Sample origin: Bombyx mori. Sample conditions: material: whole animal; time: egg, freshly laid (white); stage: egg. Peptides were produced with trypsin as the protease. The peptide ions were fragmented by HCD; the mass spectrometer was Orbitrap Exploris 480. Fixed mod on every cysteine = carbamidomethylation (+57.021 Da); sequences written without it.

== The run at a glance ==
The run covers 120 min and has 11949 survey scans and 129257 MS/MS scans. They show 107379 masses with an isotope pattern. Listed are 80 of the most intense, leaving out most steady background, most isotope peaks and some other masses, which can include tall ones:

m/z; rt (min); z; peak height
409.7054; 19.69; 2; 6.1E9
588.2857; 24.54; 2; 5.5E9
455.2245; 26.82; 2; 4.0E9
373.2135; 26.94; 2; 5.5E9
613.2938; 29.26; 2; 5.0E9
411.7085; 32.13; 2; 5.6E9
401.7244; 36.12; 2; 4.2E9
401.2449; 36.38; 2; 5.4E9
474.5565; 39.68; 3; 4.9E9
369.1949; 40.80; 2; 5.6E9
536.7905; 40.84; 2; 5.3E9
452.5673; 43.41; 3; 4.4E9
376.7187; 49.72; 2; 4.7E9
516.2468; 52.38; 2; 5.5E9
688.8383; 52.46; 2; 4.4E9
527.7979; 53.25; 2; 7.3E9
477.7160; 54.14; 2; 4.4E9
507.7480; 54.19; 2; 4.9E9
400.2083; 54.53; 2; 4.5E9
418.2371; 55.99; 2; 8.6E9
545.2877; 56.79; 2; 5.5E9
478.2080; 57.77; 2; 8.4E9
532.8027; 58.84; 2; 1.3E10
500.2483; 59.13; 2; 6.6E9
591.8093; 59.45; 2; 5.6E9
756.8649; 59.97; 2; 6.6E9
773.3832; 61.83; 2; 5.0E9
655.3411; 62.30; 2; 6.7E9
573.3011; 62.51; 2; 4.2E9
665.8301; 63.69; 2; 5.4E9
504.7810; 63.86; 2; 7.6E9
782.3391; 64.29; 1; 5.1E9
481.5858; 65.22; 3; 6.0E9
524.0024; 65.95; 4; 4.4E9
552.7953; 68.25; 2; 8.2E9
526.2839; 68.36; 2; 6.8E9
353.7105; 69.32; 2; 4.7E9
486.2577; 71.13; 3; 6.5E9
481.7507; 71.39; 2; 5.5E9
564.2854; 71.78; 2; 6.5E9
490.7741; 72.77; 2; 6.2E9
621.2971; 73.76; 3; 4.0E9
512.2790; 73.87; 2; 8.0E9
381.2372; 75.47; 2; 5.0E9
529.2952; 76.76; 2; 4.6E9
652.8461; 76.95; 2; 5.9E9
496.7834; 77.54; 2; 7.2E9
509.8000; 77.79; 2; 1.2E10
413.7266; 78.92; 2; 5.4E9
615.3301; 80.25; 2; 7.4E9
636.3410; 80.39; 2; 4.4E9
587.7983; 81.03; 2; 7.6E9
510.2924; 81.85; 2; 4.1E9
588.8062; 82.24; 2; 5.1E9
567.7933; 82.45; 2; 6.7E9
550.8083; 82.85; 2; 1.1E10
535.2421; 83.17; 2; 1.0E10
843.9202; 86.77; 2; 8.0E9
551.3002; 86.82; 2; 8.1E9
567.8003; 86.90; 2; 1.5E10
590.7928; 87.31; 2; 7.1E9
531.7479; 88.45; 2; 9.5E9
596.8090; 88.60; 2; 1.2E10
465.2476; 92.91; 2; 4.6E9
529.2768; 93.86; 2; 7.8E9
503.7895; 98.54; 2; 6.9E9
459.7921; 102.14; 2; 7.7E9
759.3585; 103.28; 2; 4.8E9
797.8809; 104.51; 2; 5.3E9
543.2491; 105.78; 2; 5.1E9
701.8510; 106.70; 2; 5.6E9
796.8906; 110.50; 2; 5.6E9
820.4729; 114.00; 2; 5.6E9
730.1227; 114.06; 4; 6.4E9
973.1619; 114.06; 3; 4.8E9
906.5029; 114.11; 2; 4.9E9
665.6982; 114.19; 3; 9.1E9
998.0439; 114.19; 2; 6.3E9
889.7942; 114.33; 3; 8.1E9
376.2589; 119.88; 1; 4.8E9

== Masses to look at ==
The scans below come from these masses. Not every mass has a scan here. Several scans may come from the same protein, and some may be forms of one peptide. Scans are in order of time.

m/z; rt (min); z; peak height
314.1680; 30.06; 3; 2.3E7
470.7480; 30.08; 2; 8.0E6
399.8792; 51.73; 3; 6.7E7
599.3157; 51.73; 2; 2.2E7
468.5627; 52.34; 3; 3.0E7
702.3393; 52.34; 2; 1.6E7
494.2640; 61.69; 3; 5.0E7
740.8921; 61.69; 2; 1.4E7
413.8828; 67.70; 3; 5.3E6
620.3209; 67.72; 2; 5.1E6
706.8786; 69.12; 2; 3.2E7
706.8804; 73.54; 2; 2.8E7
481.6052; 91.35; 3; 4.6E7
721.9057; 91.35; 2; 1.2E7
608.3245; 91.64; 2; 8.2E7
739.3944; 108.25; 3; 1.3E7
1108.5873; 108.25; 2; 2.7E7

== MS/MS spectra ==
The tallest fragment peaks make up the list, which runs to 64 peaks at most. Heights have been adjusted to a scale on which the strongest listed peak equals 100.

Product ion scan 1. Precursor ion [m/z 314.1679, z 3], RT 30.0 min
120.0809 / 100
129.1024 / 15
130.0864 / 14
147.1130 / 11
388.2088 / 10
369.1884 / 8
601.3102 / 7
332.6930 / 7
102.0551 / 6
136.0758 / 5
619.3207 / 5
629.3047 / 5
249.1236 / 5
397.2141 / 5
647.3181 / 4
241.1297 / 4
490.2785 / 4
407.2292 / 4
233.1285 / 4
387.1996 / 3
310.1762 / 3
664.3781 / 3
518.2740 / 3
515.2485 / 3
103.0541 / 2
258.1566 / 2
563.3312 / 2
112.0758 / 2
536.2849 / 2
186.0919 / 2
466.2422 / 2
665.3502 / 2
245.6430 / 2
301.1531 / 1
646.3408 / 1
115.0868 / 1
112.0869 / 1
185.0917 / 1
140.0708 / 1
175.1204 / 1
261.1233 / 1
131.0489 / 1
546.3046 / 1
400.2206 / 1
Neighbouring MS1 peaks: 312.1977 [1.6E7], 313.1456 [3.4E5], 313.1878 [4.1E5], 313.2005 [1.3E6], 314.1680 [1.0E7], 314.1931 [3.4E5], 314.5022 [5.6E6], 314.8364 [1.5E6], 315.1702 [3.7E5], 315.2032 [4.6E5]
Candidates:
1. FETRPYK (prob. 99%)
Protein: Uncharacterized protein (A0A8R1WG48)
Labelled peaks: 120.0809 [Imm-F], 129.1024 [y1-H2O], 130.0864 [y1-NH3], 147.1130 [y1], 388.2088 [y6-H2O 2+], 369.1884 [int. ETR-H2O], 332.6930 [y5 2+], 102.0551 [Imm-E], 136.0758 [Imm-Y], 249.1236 [a2], 397.2141 [y6 2+], 407.2292 [y3], 233.1285 [int. PY-CO], 387.1996 [int. ETR], 310.1762 [y2], 664.3781 [y5], 518.2740 [int. TRPY], 258.1566 [int. TR], 563.3312 [y4], 112.0869 [Imm-R-NH3], 261.1233 [int. PY], 546.3046 [y4-NH3]

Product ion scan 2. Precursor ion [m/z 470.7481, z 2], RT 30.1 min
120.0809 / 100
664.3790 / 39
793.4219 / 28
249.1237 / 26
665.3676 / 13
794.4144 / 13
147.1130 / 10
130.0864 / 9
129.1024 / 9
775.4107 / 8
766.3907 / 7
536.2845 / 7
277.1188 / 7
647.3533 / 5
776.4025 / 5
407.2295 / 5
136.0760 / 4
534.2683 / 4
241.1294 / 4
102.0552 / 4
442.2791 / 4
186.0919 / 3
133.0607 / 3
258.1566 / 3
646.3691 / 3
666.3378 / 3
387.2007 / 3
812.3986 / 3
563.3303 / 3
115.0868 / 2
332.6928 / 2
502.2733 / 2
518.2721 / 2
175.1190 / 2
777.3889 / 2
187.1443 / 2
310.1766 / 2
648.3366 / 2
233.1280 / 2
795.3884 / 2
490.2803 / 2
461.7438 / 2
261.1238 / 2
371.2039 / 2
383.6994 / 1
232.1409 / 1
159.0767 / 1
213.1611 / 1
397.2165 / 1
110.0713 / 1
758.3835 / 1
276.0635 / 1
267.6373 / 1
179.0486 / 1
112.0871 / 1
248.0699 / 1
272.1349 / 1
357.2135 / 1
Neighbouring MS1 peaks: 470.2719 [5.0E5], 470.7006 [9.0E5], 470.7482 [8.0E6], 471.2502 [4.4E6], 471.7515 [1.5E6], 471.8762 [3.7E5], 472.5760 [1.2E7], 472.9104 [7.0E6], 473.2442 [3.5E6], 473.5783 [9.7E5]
Same neutral mass as scan 1, at another charge and at about the same time. Shared peaks include scan 1's y1, y2, y3, y4, y5, y5 2+ and y6 2+.
Candidates:
1. FETRPYK (prob. 99%)
Protein: Uncharacterized protein (A0A8R1WG48)
Labelled peaks: 120.0809 [Imm-F], 664.3790 [y5], 793.4219 [y6], 249.1237 [a2], 147.1130 [y1], 130.0864 [y1-NH3], 129.1024 [y1-H2O], 775.4107 [y6-H2O], 277.1188 [b2], 647.3533 [y5-NH3], 776.4025 [y6-NH3], 407.2295 [y3], 136.0760 [Imm-Y], 534.2683 [b4], 102.0552 [Imm-E], 258.1566 [int. TR], 646.3691 [y5-H2O], 387.2007 [int. ETR], 563.3303 [y4], 332.6928 [y5 2+], 518.2721 [int. TRPY], 310.1766 [y2], 233.1280 [int. PY-CO], 461.7438 [prec-H2O 2+], 261.1238 [int. PY], 397.2165 [y6 2+], 267.6373 [b4 2+], 112.0871 [Imm-R-NH3]

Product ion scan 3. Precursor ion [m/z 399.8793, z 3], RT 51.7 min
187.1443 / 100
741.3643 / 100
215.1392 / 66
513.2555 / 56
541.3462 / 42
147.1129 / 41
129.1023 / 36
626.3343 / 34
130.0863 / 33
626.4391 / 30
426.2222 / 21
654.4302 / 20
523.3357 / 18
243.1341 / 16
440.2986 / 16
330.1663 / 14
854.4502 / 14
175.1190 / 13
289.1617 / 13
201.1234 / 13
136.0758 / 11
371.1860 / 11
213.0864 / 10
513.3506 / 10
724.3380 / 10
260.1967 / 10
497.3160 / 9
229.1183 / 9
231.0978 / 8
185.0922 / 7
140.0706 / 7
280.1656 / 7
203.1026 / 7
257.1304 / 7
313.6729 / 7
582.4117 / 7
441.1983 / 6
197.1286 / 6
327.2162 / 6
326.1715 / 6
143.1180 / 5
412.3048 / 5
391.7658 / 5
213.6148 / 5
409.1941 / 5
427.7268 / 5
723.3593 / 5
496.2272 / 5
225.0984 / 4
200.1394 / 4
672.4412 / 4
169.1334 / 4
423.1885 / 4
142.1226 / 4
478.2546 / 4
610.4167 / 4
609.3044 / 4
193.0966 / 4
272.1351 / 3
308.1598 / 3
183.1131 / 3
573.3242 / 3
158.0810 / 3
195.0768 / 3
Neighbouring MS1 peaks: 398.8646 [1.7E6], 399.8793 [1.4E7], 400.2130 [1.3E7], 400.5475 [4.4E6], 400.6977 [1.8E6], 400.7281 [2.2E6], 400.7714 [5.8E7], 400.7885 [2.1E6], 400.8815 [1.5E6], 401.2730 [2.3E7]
Candidates:
1. LETIDLSHNR (prob. 99%)
Protein: Uncharacterized protein (A0A8R1WG48)
Labelled peaks: 741.3643 [y6], 215.1392 [a2], 513.2555 [y4], 626.3343 [y5], 426.2222 [y3], 243.1341 [b2], 330.1663 [int. TID], 854.4502 [y7], 175.1190 [y1], 289.1617 [y2], 201.1234 [int. LS], 371.1860 [y6 2+], 213.0864 [int. ET-H2O], 724.3380 [y6-NH3], 229.1183 [int. ID], 231.0978 [int. ET], 203.1026 [int. ET-CO], 257.1304 [y4 2+], 313.6729 [y5 2+], 326.1715 [b3-H2O], 213.6148 [y3 2+], 409.1941 [y3-NH3], 427.7268 [y7 2+], 723.3593 [y6-H2O], 496.2272 [y4-NH3], 225.0984 [int. SH], 478.2546 [y8 2+], 609.3044 [y5-NH3], 272.1351 [y2-NH3], 183.1131 [int. LS-H2O]

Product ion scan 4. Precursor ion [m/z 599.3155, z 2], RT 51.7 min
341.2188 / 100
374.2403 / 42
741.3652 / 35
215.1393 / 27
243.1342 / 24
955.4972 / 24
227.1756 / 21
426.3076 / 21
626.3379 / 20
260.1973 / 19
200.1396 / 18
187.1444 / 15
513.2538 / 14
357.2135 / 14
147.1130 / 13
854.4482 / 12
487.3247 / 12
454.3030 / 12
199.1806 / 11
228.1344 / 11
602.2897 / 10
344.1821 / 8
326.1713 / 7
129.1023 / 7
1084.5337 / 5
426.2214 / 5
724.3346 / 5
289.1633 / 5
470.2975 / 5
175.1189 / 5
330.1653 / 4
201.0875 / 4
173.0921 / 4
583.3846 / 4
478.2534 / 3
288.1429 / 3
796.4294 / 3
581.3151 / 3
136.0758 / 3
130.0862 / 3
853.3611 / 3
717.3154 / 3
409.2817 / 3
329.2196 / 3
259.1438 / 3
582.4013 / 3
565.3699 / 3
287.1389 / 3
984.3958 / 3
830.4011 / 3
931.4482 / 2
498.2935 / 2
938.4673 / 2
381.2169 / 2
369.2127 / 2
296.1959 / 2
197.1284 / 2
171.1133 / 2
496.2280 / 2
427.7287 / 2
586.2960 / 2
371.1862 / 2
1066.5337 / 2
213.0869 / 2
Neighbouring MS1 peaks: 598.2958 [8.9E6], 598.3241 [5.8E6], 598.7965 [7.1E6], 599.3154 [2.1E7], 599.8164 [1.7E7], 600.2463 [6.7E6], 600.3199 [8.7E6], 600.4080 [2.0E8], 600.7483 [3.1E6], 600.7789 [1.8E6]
Same neutral mass as scan 3, in a different charge state and at about the same time. Shared peaks include that scan's y3, y4, y5, y6, y6 2+, y7, y7 2+ and y8 2+.
Candidates:
1. LETIDLSHNR (prob. 99%)
Protein: Uncharacterized protein (A0A8R1WG48)
Labelled peaks: 741.3652 [y6], 215.1393 [a2], 243.1342 [b2], 955.4972 [y8], 626.3379 [y5], 513.2538 [y4], 854.4482 [y7], 344.1821 [b3], 326.1713 [b3-H2O], 1084.5337 [y9], 426.2214 [y3], 724.3346 [y6-NH3], 289.1633 [y2], 175.1189 [y1], 330.1653 [int. TID], 478.2534 [y8 2+], 938.4673 [y8-NH3], 496.2280 [y4-NH3], 427.7287 [y7 2+], 371.1862 [y6 2+], 1066.5337 [y9-H2O]

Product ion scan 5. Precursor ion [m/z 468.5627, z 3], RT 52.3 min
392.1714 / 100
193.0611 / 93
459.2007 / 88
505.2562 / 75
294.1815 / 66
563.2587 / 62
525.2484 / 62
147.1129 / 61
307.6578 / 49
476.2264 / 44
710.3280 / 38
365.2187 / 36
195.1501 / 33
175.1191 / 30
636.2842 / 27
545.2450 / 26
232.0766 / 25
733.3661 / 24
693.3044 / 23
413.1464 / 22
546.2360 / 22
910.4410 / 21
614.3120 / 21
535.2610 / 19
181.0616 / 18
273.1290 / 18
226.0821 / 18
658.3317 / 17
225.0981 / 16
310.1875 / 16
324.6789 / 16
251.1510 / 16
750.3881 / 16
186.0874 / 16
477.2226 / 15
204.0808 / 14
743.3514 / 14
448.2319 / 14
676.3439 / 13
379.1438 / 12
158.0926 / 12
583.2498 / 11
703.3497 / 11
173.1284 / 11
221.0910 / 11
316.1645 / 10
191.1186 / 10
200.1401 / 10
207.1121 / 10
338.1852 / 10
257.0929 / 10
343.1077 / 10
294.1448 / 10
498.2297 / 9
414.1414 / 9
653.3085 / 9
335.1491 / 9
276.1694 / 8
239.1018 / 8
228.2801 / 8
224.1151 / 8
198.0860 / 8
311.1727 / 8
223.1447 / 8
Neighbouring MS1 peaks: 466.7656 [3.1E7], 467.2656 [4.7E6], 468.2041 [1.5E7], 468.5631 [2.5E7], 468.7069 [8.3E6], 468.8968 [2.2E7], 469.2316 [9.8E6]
Candidates:
1. ENIHSLGQCAFK (prob. 99%)
Protein: Uncharacterized protein (A0A8R1WG48)
Labelled peaks: 459.2007 [int. LGQC], 294.1815 [y2], 563.2587 [b5-H2O], 525.2484 [y4], 147.1129 [y1], 476.2264 [b4-H2O], 710.3280 [y6], 365.2187 [y3], 636.2842 [y5-NH3], 733.3661 [b7-H2O], 693.3044 [y6-NH3], 910.4410 [y8], 226.0821 [b2-H2O], 676.3439 [b6-H2O], 379.1438 [int. CAF], 338.1852 [int. IHS], 653.3085 [y5], 276.1694 [y2-H2O]

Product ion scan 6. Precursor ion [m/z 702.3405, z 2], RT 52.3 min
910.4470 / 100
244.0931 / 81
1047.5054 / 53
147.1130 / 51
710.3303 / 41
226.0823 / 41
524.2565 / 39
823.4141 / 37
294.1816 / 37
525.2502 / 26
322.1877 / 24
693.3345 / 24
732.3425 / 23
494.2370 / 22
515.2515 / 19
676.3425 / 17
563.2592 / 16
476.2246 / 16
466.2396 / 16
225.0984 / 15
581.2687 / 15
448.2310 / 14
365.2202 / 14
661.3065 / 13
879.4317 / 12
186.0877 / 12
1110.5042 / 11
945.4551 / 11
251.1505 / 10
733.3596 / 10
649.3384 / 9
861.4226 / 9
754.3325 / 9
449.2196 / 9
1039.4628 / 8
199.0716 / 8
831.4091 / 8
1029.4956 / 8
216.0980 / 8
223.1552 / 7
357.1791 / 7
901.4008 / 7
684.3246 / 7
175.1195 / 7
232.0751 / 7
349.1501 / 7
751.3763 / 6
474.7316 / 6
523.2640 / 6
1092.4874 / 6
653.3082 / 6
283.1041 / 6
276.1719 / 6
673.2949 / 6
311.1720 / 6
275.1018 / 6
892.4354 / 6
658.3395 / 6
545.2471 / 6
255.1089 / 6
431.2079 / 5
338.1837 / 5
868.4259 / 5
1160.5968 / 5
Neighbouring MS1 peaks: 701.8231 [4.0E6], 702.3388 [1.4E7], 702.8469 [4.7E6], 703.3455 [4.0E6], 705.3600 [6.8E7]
The same neutral mass as scan 5, at another charge and at about the same time. Recurring here: scan 5's y1, y2, y3, y4, y5, y6 and y8.
Candidates:
1. ENIHSLGQCAFK (prob. 99%)
Protein: Uncharacterized protein (A0A8R1WG48)
Labelled peaks: 910.4470 [y8], 244.0931 [b2], 1047.5054 [y9], 147.1130 [y1], 710.3303 [y6], 226.0823 [b2-H2O], 524.2565 [y9 2+], 823.4141 [y7], 294.1816 [y2], 525.2502 [y4], 693.3345 [prec-H2O 2+], 494.2370 [b4], 515.2515 [y9-H2O 2+], 676.3425 [b6-H2O], 563.2592 [b5-H2O], 476.2246 [b4-H2O], 466.2396 [a4], 225.0984 [int. HS], 581.2687 [b5], 365.2202 [y3], 879.4317 [b8], 186.0877 [int. GQ], 1110.5042 [b10], 251.1505 [int. IH], 733.3596 [b7-H2O], 861.4226 [b8-H2O], 1039.4628 [b9], 1029.4956 [y9-H2O], 216.0980 [a2], 223.1552 [int. IH-CO], 357.1791 [b3], 232.0751 [int. CA], 751.3763 [b7], 1092.4874 [b10-H2O], 653.3082 [y5], 276.1719 [y2-H2O], 892.4354 [y8-H2O], 338.1837 [int. IHS], 1160.5968 [y10]

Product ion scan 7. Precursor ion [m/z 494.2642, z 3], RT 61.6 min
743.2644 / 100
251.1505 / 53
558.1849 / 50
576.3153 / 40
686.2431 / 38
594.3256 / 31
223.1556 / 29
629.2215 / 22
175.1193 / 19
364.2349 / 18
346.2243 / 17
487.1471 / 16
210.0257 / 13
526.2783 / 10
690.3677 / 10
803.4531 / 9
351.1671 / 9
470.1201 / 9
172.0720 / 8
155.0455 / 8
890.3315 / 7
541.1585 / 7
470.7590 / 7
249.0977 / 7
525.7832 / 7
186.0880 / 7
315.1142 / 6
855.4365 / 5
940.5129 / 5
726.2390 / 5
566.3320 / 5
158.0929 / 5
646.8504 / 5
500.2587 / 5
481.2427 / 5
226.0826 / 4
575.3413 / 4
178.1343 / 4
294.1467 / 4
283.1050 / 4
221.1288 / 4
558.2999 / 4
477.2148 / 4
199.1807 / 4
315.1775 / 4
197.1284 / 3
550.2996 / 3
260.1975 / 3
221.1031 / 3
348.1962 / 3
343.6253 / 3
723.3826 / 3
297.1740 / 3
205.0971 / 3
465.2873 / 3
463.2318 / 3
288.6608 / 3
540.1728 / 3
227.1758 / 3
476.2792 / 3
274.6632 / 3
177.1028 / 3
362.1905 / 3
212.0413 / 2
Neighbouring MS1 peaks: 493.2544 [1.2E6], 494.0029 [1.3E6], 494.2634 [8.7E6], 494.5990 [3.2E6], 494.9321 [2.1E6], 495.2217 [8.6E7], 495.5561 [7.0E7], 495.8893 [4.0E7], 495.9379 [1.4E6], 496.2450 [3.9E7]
Candidates:
1. GNQIQHIDVESLK (prob. 90%)
Protein: Uncharacterized protein (A0A8R1WG48)
Labelled peaks: 526.2783 [y9-NH3 2+], 690.3677 [y6], 803.4531 [y7], 172.0720 [b2], 155.0455 [b2-NH3], 470.7590 [y8 2+], 525.7832 [y9-H2O 2+], 940.5129 [y8], 646.8504 [y11-NH3 2+], 575.3413 [y5], 283.1050 [b3-NH3], 260.1975 [y2]

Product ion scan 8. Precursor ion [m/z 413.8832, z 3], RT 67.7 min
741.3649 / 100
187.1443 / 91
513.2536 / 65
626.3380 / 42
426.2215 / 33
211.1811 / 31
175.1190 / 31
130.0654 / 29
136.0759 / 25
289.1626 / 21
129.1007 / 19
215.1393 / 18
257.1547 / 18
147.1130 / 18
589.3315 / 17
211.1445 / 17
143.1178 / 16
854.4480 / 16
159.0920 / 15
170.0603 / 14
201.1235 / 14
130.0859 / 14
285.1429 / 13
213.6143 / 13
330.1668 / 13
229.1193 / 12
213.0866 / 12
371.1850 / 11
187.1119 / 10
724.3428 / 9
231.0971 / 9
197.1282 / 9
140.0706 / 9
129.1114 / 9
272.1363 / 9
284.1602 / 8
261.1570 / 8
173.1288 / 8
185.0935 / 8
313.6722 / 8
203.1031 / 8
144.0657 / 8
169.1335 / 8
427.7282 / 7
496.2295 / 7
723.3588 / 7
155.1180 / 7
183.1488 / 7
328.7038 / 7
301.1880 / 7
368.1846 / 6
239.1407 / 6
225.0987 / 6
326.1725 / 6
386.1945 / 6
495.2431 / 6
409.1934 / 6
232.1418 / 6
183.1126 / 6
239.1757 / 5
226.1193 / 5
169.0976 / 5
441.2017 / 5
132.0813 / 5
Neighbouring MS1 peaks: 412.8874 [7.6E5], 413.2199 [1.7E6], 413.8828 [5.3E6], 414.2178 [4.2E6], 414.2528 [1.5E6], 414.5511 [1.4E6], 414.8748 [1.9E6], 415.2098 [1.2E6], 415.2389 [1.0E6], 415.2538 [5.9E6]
Compared with scan 4, the neutral mass is about 42.01 Da heavier. Recurring here: scan 4's y2, y3, y4, y5, y6, y6 2+, y7 and y7 2+. Shifted by that mass: that scan's b2 to 285.1429, b3 to 386.1945.
Candidates:
1. (+42.01)-LETIDLSHNR (prob. 85%)
2. anything else (prob. 15%)
Protein: Uncharacterized protein (A0A8R1WG48)
Labelled peaks: 741.3649 [y6], 187.1443 [int. TI-CO], 513.2536 [y4], 626.3380 [y5], 426.2215 [y3], 175.1190 [y1], 289.1626 [y2], 215.1393 [int. TI], 854.4480 [y7], 201.1235 [int. LS], 285.1429 [b2], 213.6143 [y3 2+], 330.1668 [int. TID], 229.1193 [int. ID], 213.0866 [int. ET-H2O], 371.1850 [y6 2+], 724.3428 [y6-NH3], 231.0971 [int. ET], 197.1282 [int. TI-H2O], 272.1363 [y2-NH3], 173.1288 [int. LS-CO], 313.6722 [y5 2+], 203.1031 [int. ET-CO], 427.7282 [y7 2+], 496.2295 [y4-NH3], 723.3588 [y6-H2O], 368.1846 [b3-H2O], 225.0987 [int. SH], 386.1945 [b3], 495.2431 [y4-H2O], 409.1934 [y3-NH3], 183.1126 [int. LS-H2O]

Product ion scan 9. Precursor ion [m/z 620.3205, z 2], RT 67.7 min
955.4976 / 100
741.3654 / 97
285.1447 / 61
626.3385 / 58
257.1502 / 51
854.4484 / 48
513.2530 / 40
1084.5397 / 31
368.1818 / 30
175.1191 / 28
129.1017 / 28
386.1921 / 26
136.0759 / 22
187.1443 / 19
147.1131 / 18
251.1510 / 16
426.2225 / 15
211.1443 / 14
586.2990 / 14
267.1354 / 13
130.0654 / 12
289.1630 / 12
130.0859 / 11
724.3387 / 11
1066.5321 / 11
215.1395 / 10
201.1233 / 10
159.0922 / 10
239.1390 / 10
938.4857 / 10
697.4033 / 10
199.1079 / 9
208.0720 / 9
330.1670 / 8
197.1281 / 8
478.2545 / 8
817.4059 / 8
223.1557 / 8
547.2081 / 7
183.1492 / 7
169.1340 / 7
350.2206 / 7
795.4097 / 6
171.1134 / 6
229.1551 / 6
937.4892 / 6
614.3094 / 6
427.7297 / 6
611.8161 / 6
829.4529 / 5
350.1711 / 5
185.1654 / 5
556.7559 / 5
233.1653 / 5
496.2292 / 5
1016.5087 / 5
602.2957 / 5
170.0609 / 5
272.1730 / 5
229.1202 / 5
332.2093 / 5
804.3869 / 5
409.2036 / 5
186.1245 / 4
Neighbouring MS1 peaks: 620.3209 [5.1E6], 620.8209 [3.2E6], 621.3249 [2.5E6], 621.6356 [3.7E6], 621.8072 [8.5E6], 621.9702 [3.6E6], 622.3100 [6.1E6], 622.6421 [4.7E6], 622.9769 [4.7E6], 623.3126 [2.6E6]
Same neutral mass as scan 8, at another charge and at about the same time. Shared peaks include that scan's y1, y2, y3, y4, y5, y6, y7 and y7 2+.
Candidates:
1. (+42.01)-LETIDLSHNR (prob. 85%)
2. anything else (prob. 15%)
Protein: Uncharacterized protein (A0A8R1WG48)
Labelled peaks: 955.4976 [y8], 741.3654 [y6], 285.1447 [b2], 626.3385 [y5], 257.1502 [a2], 854.4484 [y7], 513.2530 [y4], 1084.5397 [y9], 368.1818 [b3-H2O], 175.1191 [y1], 386.1921 [b3], 187.1443 [int. TI-CO], 426.2225 [y3], 267.1354 [b2-H2O], 289.1630 [y2], 724.3387 [y6-NH3], 1066.5321 [y9-H2O], 215.1395 [int. TI], 201.1233 [int. LS], 330.1670 [int. TID], 197.1281 [int. TI-H2O], 478.2545 [y8 2+], 937.4892 [y8-H2O], 614.3094 [b5], 427.7297 [y7 2+], 496.2292 [y4-NH3], 229.1202 [int. ID]

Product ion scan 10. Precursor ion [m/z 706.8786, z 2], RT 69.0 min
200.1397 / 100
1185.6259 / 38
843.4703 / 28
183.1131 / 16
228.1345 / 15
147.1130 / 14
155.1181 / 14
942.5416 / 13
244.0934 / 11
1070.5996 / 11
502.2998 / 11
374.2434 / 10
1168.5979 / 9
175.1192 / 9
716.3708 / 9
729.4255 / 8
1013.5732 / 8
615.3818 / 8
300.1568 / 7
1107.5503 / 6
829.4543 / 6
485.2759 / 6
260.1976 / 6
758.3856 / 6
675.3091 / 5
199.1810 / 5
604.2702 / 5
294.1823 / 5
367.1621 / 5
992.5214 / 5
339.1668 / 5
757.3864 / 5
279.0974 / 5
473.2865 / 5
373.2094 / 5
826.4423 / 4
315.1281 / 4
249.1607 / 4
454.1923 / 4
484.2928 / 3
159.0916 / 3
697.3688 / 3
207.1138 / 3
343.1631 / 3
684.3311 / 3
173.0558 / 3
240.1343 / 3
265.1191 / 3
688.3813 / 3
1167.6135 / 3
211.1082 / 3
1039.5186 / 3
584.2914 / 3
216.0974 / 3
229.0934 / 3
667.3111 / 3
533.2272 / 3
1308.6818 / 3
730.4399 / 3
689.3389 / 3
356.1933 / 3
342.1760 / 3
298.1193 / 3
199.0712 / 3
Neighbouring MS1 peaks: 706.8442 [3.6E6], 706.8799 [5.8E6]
Candidates:
1. NLN(+0.98)GAVNNLQNLK (prob. 99%)
Protein: Uncharacterized protein (A0A8R1WG48)
Labelled peaks: 200.1397 [a2], 1185.6259 [y11], 843.4703 [y7], 228.1345 [b2], 147.1130 [y1], 942.5416 [y8], 244.0934 [int. N(+0.98)GA], 1070.5996 [y10], 502.2998 [y4], 374.2434 [y3], 1168.5979 [y11-NH3], 729.4255 [y6], 1013.5732 [y9], 615.3818 [y5], 485.2759 [y4-NH3], 260.1976 [y2], 826.4423 [y7-NH3], 454.1923 [b5-NH3], 484.2928 [y4-H2O], 343.1631 [b3], 684.3311 [b7], 173.0558 [int. N(+0.98)G], 211.1082 [b2-NH3], 1039.5186 [b10], 229.0934 [int. NN], 667.3111 [b7-NH3], 356.1933 [int. NLQ], 342.1760 [int. NNL]

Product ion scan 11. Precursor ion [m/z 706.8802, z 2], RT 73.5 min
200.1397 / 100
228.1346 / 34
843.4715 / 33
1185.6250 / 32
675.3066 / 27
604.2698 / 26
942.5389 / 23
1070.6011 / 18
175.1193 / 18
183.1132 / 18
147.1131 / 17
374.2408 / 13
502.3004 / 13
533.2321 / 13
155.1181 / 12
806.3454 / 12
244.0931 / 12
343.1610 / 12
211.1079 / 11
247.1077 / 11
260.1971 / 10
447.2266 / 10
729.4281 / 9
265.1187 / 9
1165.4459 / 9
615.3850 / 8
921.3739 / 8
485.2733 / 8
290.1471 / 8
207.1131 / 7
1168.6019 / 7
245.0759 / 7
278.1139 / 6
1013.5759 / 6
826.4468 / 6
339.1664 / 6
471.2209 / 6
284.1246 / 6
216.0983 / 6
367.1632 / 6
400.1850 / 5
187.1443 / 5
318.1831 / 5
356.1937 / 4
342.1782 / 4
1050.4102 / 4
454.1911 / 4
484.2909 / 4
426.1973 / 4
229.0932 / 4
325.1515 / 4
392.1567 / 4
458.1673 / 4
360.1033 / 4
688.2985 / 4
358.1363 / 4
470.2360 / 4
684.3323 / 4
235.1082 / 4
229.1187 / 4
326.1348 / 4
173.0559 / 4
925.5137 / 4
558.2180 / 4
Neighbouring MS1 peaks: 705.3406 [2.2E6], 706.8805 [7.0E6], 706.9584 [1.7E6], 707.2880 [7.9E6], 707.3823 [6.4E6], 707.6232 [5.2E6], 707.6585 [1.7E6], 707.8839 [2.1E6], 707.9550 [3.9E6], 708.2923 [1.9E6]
Same precursor as scan 10, but 4 min later. Shared peaks include scan 10's y4, y5, y6, y7, y8, y9, y10 and y11.
Candidates:
1. NLN(+0.98)GAVNNLQNLK (prob. 99%)
Protein: Uncharacterized protein (A0A8R1WG48)
Labelled peaks: 200.1397 [a2], 228.1346 [b2], 843.4715 [y7], 1185.6250 [y11], 942.5389 [y8], 1070.6011 [y10], 147.1131 [y1], 374.2408 [y3], 502.3004 [y4], 244.0931 [int. N(+0.98)GA], 343.1610 [b3], 211.1079 [b2-NH3], 260.1971 [y2], 729.4281 [y6], 615.3850 [y5], 485.2733 [y4-NH3], 1168.6019 [y11-NH3], 1013.5759 [y9], 826.4468 [y7-NH3], 471.2209 [b5], 400.1850 [b4], 356.1937 [int. NLQ], 342.1782 [int. NNL], 454.1911 [b5-NH3], 484.2909 [y4-H2O], 229.0932 [int. NN], 325.1515 [b3-H2O], 470.2360 [int. NNLQ], 684.3323 [b7], 229.1187 [int. LN(+0.98)], 326.1348 [b3-NH3], 173.0559 [int. N(+0.98)G], 925.5137 [y8-NH3]

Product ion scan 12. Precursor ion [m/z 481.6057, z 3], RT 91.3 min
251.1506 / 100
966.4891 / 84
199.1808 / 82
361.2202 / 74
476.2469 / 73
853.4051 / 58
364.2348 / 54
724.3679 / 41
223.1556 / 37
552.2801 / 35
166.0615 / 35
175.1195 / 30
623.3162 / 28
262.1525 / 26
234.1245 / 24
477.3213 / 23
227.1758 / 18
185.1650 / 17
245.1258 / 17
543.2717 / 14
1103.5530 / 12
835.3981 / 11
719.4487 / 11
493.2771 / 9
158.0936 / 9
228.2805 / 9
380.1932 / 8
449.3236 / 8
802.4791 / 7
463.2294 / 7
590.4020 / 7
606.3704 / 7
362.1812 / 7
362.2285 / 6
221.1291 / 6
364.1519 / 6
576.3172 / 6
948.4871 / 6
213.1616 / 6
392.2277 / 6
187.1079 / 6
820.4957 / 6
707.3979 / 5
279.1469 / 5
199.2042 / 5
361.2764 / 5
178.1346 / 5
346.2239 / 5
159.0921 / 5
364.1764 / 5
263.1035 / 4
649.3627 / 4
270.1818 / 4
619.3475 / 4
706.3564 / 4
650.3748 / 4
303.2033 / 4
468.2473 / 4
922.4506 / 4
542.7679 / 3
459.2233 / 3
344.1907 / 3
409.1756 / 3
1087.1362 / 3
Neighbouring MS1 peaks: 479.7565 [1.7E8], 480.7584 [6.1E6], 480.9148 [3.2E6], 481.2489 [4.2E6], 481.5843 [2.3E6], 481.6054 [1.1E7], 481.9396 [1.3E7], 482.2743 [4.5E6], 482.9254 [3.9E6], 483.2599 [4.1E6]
Candidates:
1. IIIHLETFDVSR (prob. 99%)
Protein: Uncharacterized protein (A0A8R1WG48)
Labelled peaks: 251.1506 [int. IH], 966.4891 [y8], 199.1808 [a2], 361.2202 [y3], 476.2469 [y4], 853.4051 [y7], 364.2348 [int. IIH], 724.3679 [y6], 223.1556 [int. IH-CO], 552.2801 [y9 2+], 175.1195 [y1], 623.3162 [y5], 262.1525 [y2], 477.3213 [b4], 227.1758 [b2], 245.1258 [y2-NH3], 543.2717 [y9-H2O 2+], 1103.5530 [y9], 835.3981 [y7-H2O], 719.4487 [b6], 493.2771 [int. IHLE], 158.0936 [y1-NH3], 380.1932 [int. HLE], 449.3236 [a4], 802.4791 [b7-H2O], 590.4020 [b5], 362.1812 [int. HLE-H2O], 364.1519 [int. TFD], 948.4871 [y8-H2O], 187.1079 [int. VS], 820.4957 [b7], 263.1035 [int. FD], 706.3564 [y6-H2O], 459.2233 [y4-NH3], 344.1907 [y3-NH3]

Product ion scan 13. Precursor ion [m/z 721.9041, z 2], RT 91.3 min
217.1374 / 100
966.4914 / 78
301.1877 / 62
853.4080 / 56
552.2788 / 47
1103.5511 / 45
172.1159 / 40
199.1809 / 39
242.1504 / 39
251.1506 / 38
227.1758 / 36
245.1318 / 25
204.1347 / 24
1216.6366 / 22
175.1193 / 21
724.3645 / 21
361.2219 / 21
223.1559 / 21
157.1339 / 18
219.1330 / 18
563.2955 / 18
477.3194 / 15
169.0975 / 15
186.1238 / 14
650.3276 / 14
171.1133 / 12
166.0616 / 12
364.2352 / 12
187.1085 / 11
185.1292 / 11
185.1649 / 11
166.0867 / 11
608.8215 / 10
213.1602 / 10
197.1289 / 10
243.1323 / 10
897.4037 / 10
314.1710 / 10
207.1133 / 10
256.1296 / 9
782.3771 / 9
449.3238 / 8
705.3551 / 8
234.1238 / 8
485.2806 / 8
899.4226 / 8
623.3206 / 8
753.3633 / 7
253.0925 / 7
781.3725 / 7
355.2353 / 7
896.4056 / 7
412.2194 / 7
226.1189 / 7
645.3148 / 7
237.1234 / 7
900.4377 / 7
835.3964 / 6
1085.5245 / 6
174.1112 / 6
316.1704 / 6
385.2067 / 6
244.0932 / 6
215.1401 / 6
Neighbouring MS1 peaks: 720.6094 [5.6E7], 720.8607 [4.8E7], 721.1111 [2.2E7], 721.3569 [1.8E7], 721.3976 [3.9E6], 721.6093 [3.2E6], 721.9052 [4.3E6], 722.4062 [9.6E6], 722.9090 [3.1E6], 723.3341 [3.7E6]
Same neutral mass as scan 12, at another charge and at about the same time. Recurring here: that scan's y1, y3, y5, y6, y7, y8, y9 and y9 2+.
Candidates:
1. IIIHLETFDVSR (prob. 99%)
Protein: Uncharacterized protein (A0A8R1WG48)
Labelled peaks: 966.4914 [y8], 853.4080 [y7], 552.2788 [y9 2+], 1103.5511 [y9], 199.1809 [a2], 227.1758 [b2], 1216.6366 [y10], 175.1193 [y1], 724.3645 [y6], 361.2219 [y3], 477.3194 [b4], 364.2352 [int. IIH], 608.8215 [y10 2+], 449.3238 [a4], 623.3206 [y5], 835.3964 [y7-H2O]

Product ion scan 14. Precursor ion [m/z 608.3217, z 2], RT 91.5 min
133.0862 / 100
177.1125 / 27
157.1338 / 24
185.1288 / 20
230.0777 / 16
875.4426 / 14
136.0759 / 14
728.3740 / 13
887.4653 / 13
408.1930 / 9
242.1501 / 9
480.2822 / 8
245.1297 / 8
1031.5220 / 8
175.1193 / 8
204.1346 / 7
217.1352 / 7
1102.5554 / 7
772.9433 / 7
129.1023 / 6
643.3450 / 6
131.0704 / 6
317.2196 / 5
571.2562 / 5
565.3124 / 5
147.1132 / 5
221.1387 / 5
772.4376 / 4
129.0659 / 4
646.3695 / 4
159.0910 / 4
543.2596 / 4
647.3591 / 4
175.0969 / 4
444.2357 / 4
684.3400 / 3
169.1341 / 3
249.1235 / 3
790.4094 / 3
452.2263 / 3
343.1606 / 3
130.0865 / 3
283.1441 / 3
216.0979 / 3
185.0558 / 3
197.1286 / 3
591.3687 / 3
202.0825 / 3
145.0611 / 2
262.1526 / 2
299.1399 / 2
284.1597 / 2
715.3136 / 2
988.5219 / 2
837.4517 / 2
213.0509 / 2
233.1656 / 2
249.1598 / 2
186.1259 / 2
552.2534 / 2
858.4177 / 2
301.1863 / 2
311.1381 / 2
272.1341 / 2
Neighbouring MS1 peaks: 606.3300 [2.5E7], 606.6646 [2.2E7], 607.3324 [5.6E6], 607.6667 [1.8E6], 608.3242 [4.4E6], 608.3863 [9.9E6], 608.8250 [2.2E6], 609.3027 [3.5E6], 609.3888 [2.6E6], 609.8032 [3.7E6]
Candidates:
1. IAGSPFYYLGK (prob. 99%)
Protein: Uncharacterized protein (A0A8R1WG48)
Labelled peaks: 157.1338 [a2], 185.1288 [b2], 136.0759 [Imm-Y], 887.4653 [y7], 408.1930 [int. PFY], 242.1501 [b3], 480.2822 [y4], 1031.5220 [y9], 204.1346 [y2], 1102.5554 [y10], 129.1023 [y1-H2O], 643.3450 [y5], 317.2196 [y3], 571.2562 [int. PFYY], 147.1132 [y1], 444.2357 [y7 2+], 684.3400 [int. PFYYL], 790.4094 [y6], 130.0865 [y1-NH3], 216.0979 [int. AGS], 186.1259 [y2-H2O]
Likely interfering peptide: DNLFYIYNR, charge 2, m/z 609.30; its peaks: 175.1193 [y1], 230.0777 [b2], 343.1606 [b3], 452.2263 [y3], 565.3124 [y4], 728.3740 [y5], 875.4426 [y6], 988.5219 [y7]

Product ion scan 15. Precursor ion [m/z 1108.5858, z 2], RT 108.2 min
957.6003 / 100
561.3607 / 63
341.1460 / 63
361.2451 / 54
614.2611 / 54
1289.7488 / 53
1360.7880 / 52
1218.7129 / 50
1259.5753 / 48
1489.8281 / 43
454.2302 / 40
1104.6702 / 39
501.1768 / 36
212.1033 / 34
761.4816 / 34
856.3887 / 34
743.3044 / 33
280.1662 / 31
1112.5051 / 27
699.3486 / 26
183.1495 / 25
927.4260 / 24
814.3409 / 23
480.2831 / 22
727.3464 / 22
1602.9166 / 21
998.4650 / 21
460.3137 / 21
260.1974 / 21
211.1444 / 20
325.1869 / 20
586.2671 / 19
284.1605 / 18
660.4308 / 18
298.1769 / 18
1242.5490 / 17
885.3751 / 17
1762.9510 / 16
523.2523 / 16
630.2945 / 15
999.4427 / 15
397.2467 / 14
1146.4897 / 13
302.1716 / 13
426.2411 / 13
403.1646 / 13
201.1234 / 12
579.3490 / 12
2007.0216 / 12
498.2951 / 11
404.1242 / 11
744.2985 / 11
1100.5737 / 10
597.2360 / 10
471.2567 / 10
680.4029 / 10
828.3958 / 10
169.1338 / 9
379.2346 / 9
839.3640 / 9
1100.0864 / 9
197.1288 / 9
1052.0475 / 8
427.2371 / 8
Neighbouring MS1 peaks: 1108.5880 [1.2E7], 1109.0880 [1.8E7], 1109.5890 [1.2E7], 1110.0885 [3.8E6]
Candidates:
1. LPNECLEAANFPVTVTVTLK (prob. 99%)
Protein: Uncharacterized protein (A0A8R1WG48)
Labelled peaks: 957.6003 [y9], 561.3607 [y5], 341.1460 [int. PNE], 361.2451 [y3], 614.2611 [b5], 1289.7488 [y12], 1360.7880 [y13], 1218.7129 [y11], 1259.5753 [b11], 1489.8281 [y14], 454.2302 [b4], 1104.6702 [y10], 501.1768 [int. PNEC], 212.1033 [int. PN], 761.4816 [y7], 856.3887 [b7], 743.3044 [int. PNECLE], 280.1662 [int. PVT-H2O], 1112.5051 [b10], 699.3486 [a6], 183.1495 [a2], 927.4260 [b8], 727.3464 [b6], 1602.9166 [y15], 998.4650 [b9], 460.3137 [y4], 260.1974 [y2], 211.1444 [b2], 325.1869 [b3], 586.2671 [a5], 284.1605 [int. TVT-H2O], 660.4308 [y6], 298.1769 [int. PVT], 1242.5490 [b11-NH3], 1762.9510 [y16], 397.2467 [int. PVTV], 302.1716 [int. TVT], 403.1646 [int. ECL], 201.1234 [int. VT], 498.2951 [int. PVTVT], 404.1242 [int. NEC], 597.2360 [b5-NH3], 828.3958 [a7], 169.1338 [int. PV-CO], 839.3640 [b7-NH3], 197.1288 [int. PV], 1052.0475 [y19 2+]

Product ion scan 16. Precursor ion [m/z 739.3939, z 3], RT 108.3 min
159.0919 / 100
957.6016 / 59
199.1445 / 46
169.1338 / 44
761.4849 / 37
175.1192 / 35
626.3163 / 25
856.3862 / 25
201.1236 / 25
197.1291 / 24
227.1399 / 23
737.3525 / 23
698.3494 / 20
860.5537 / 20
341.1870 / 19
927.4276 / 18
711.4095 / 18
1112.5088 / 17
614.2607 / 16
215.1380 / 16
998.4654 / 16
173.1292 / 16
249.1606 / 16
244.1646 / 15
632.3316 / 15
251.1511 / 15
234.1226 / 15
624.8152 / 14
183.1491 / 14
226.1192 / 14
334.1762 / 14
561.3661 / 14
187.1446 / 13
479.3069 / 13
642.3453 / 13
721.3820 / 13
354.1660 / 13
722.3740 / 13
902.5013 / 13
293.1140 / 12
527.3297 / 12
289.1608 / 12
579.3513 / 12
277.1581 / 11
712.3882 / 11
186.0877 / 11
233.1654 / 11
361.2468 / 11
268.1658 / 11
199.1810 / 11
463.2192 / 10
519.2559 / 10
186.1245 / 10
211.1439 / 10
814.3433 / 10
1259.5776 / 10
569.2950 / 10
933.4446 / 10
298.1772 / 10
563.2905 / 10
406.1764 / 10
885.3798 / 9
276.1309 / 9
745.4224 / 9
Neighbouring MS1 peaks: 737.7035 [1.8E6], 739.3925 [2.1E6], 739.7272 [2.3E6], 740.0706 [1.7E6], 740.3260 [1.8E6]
The same neutral mass as scan 15, in a different charge state and at about the same time. Recurring here: scan 15's b8, b9, b10, b11, y3, y5, y7 and y9.
Candidates:
1. LPNECLEAANFPVTVTVTLK (prob. 99%)
Protein: Uncharacterized protein (A0A8R1WG48)
Labelled peaks: 957.6016 [y9], 761.4849 [y7], 856.3862 [b7], 860.5537 [y8], 927.4276 [b8], 1112.5088 [b10], 614.2607 [b5], 998.4654 [b9], 183.1491 [a2], 561.3661 [y5], 479.3069 [y9 2+], 361.2468 [y3], 211.1439 [b2], 1259.5776 [b11], 298.1772 [int. PVT], 745.4224 [y14 2+]

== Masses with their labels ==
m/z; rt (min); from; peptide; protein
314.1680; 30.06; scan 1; FETRPYK; Uncharacterized protein (A0A8R1WG48)
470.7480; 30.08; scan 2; FETRPYK; Uncharacterized protein (A0A8R1WG48)
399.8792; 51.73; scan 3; LETIDLSHNR; Uncharacterized protein (A0A8R1WG48)
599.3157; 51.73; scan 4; LETIDLSHNR; Uncharacterized protein (A0A8R1WG48)
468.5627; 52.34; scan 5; ENIHSLGQCAFK; Uncharacterized protein (A0A8R1WG48)
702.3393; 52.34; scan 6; ENIHSLGQCAFK; Uncharacterized protein (A0A8R1WG48)
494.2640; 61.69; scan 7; GNQIQHIDVESLK; Uncharacterized protein (A0A8R1WG48)
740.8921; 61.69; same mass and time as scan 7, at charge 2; GNQIQHIDVESLK; Uncharacterized protein (A0A8R1WG48)
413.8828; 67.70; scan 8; (+42.01)-LETIDLSHNR; Uncharacterized protein (A0A8R1WG48)
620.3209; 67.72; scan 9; (+42.01)-LETIDLSHNR; Uncharacterized protein (A0A8R1WG48)
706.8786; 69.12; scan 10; NLN(+0.98)GAVNNLQNLK; Uncharacterized protein (A0A8R1WG48)
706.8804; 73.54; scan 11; NLN(+0.98)GAVNNLQNLK; Uncharacterized protein (A0A8R1WG48)
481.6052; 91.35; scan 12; IIIHLETFDVSR; Uncharacterized protein (A0A8R1WG48)
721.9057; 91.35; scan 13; IIIHLETFDVSR; Uncharacterized protein (A0A8R1WG48)
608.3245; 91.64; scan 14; IAGSPFYYLGK; Uncharacterized protein (A0A8R1WG48)
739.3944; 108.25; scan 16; LPNECLEAANFPVTVTVTLK; Uncharacterized protein (A0A8R1WG48)
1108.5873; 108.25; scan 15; LPNECLEAANFPVTVTVTLK; Uncharacterized protein (A0A8R1WG48)

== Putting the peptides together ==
- Scans 1, 2, 3, 4, 5, 6, 7, 8, 9, 10, 11, 12, 13, 14, 15 and 16: 8 peptides of Uncharacterized protein (A0A8R1WG48). These scans cover residues 40-51, 63-82, 137-157, 167-173, 234-246 and 252-276 of its 726 residues.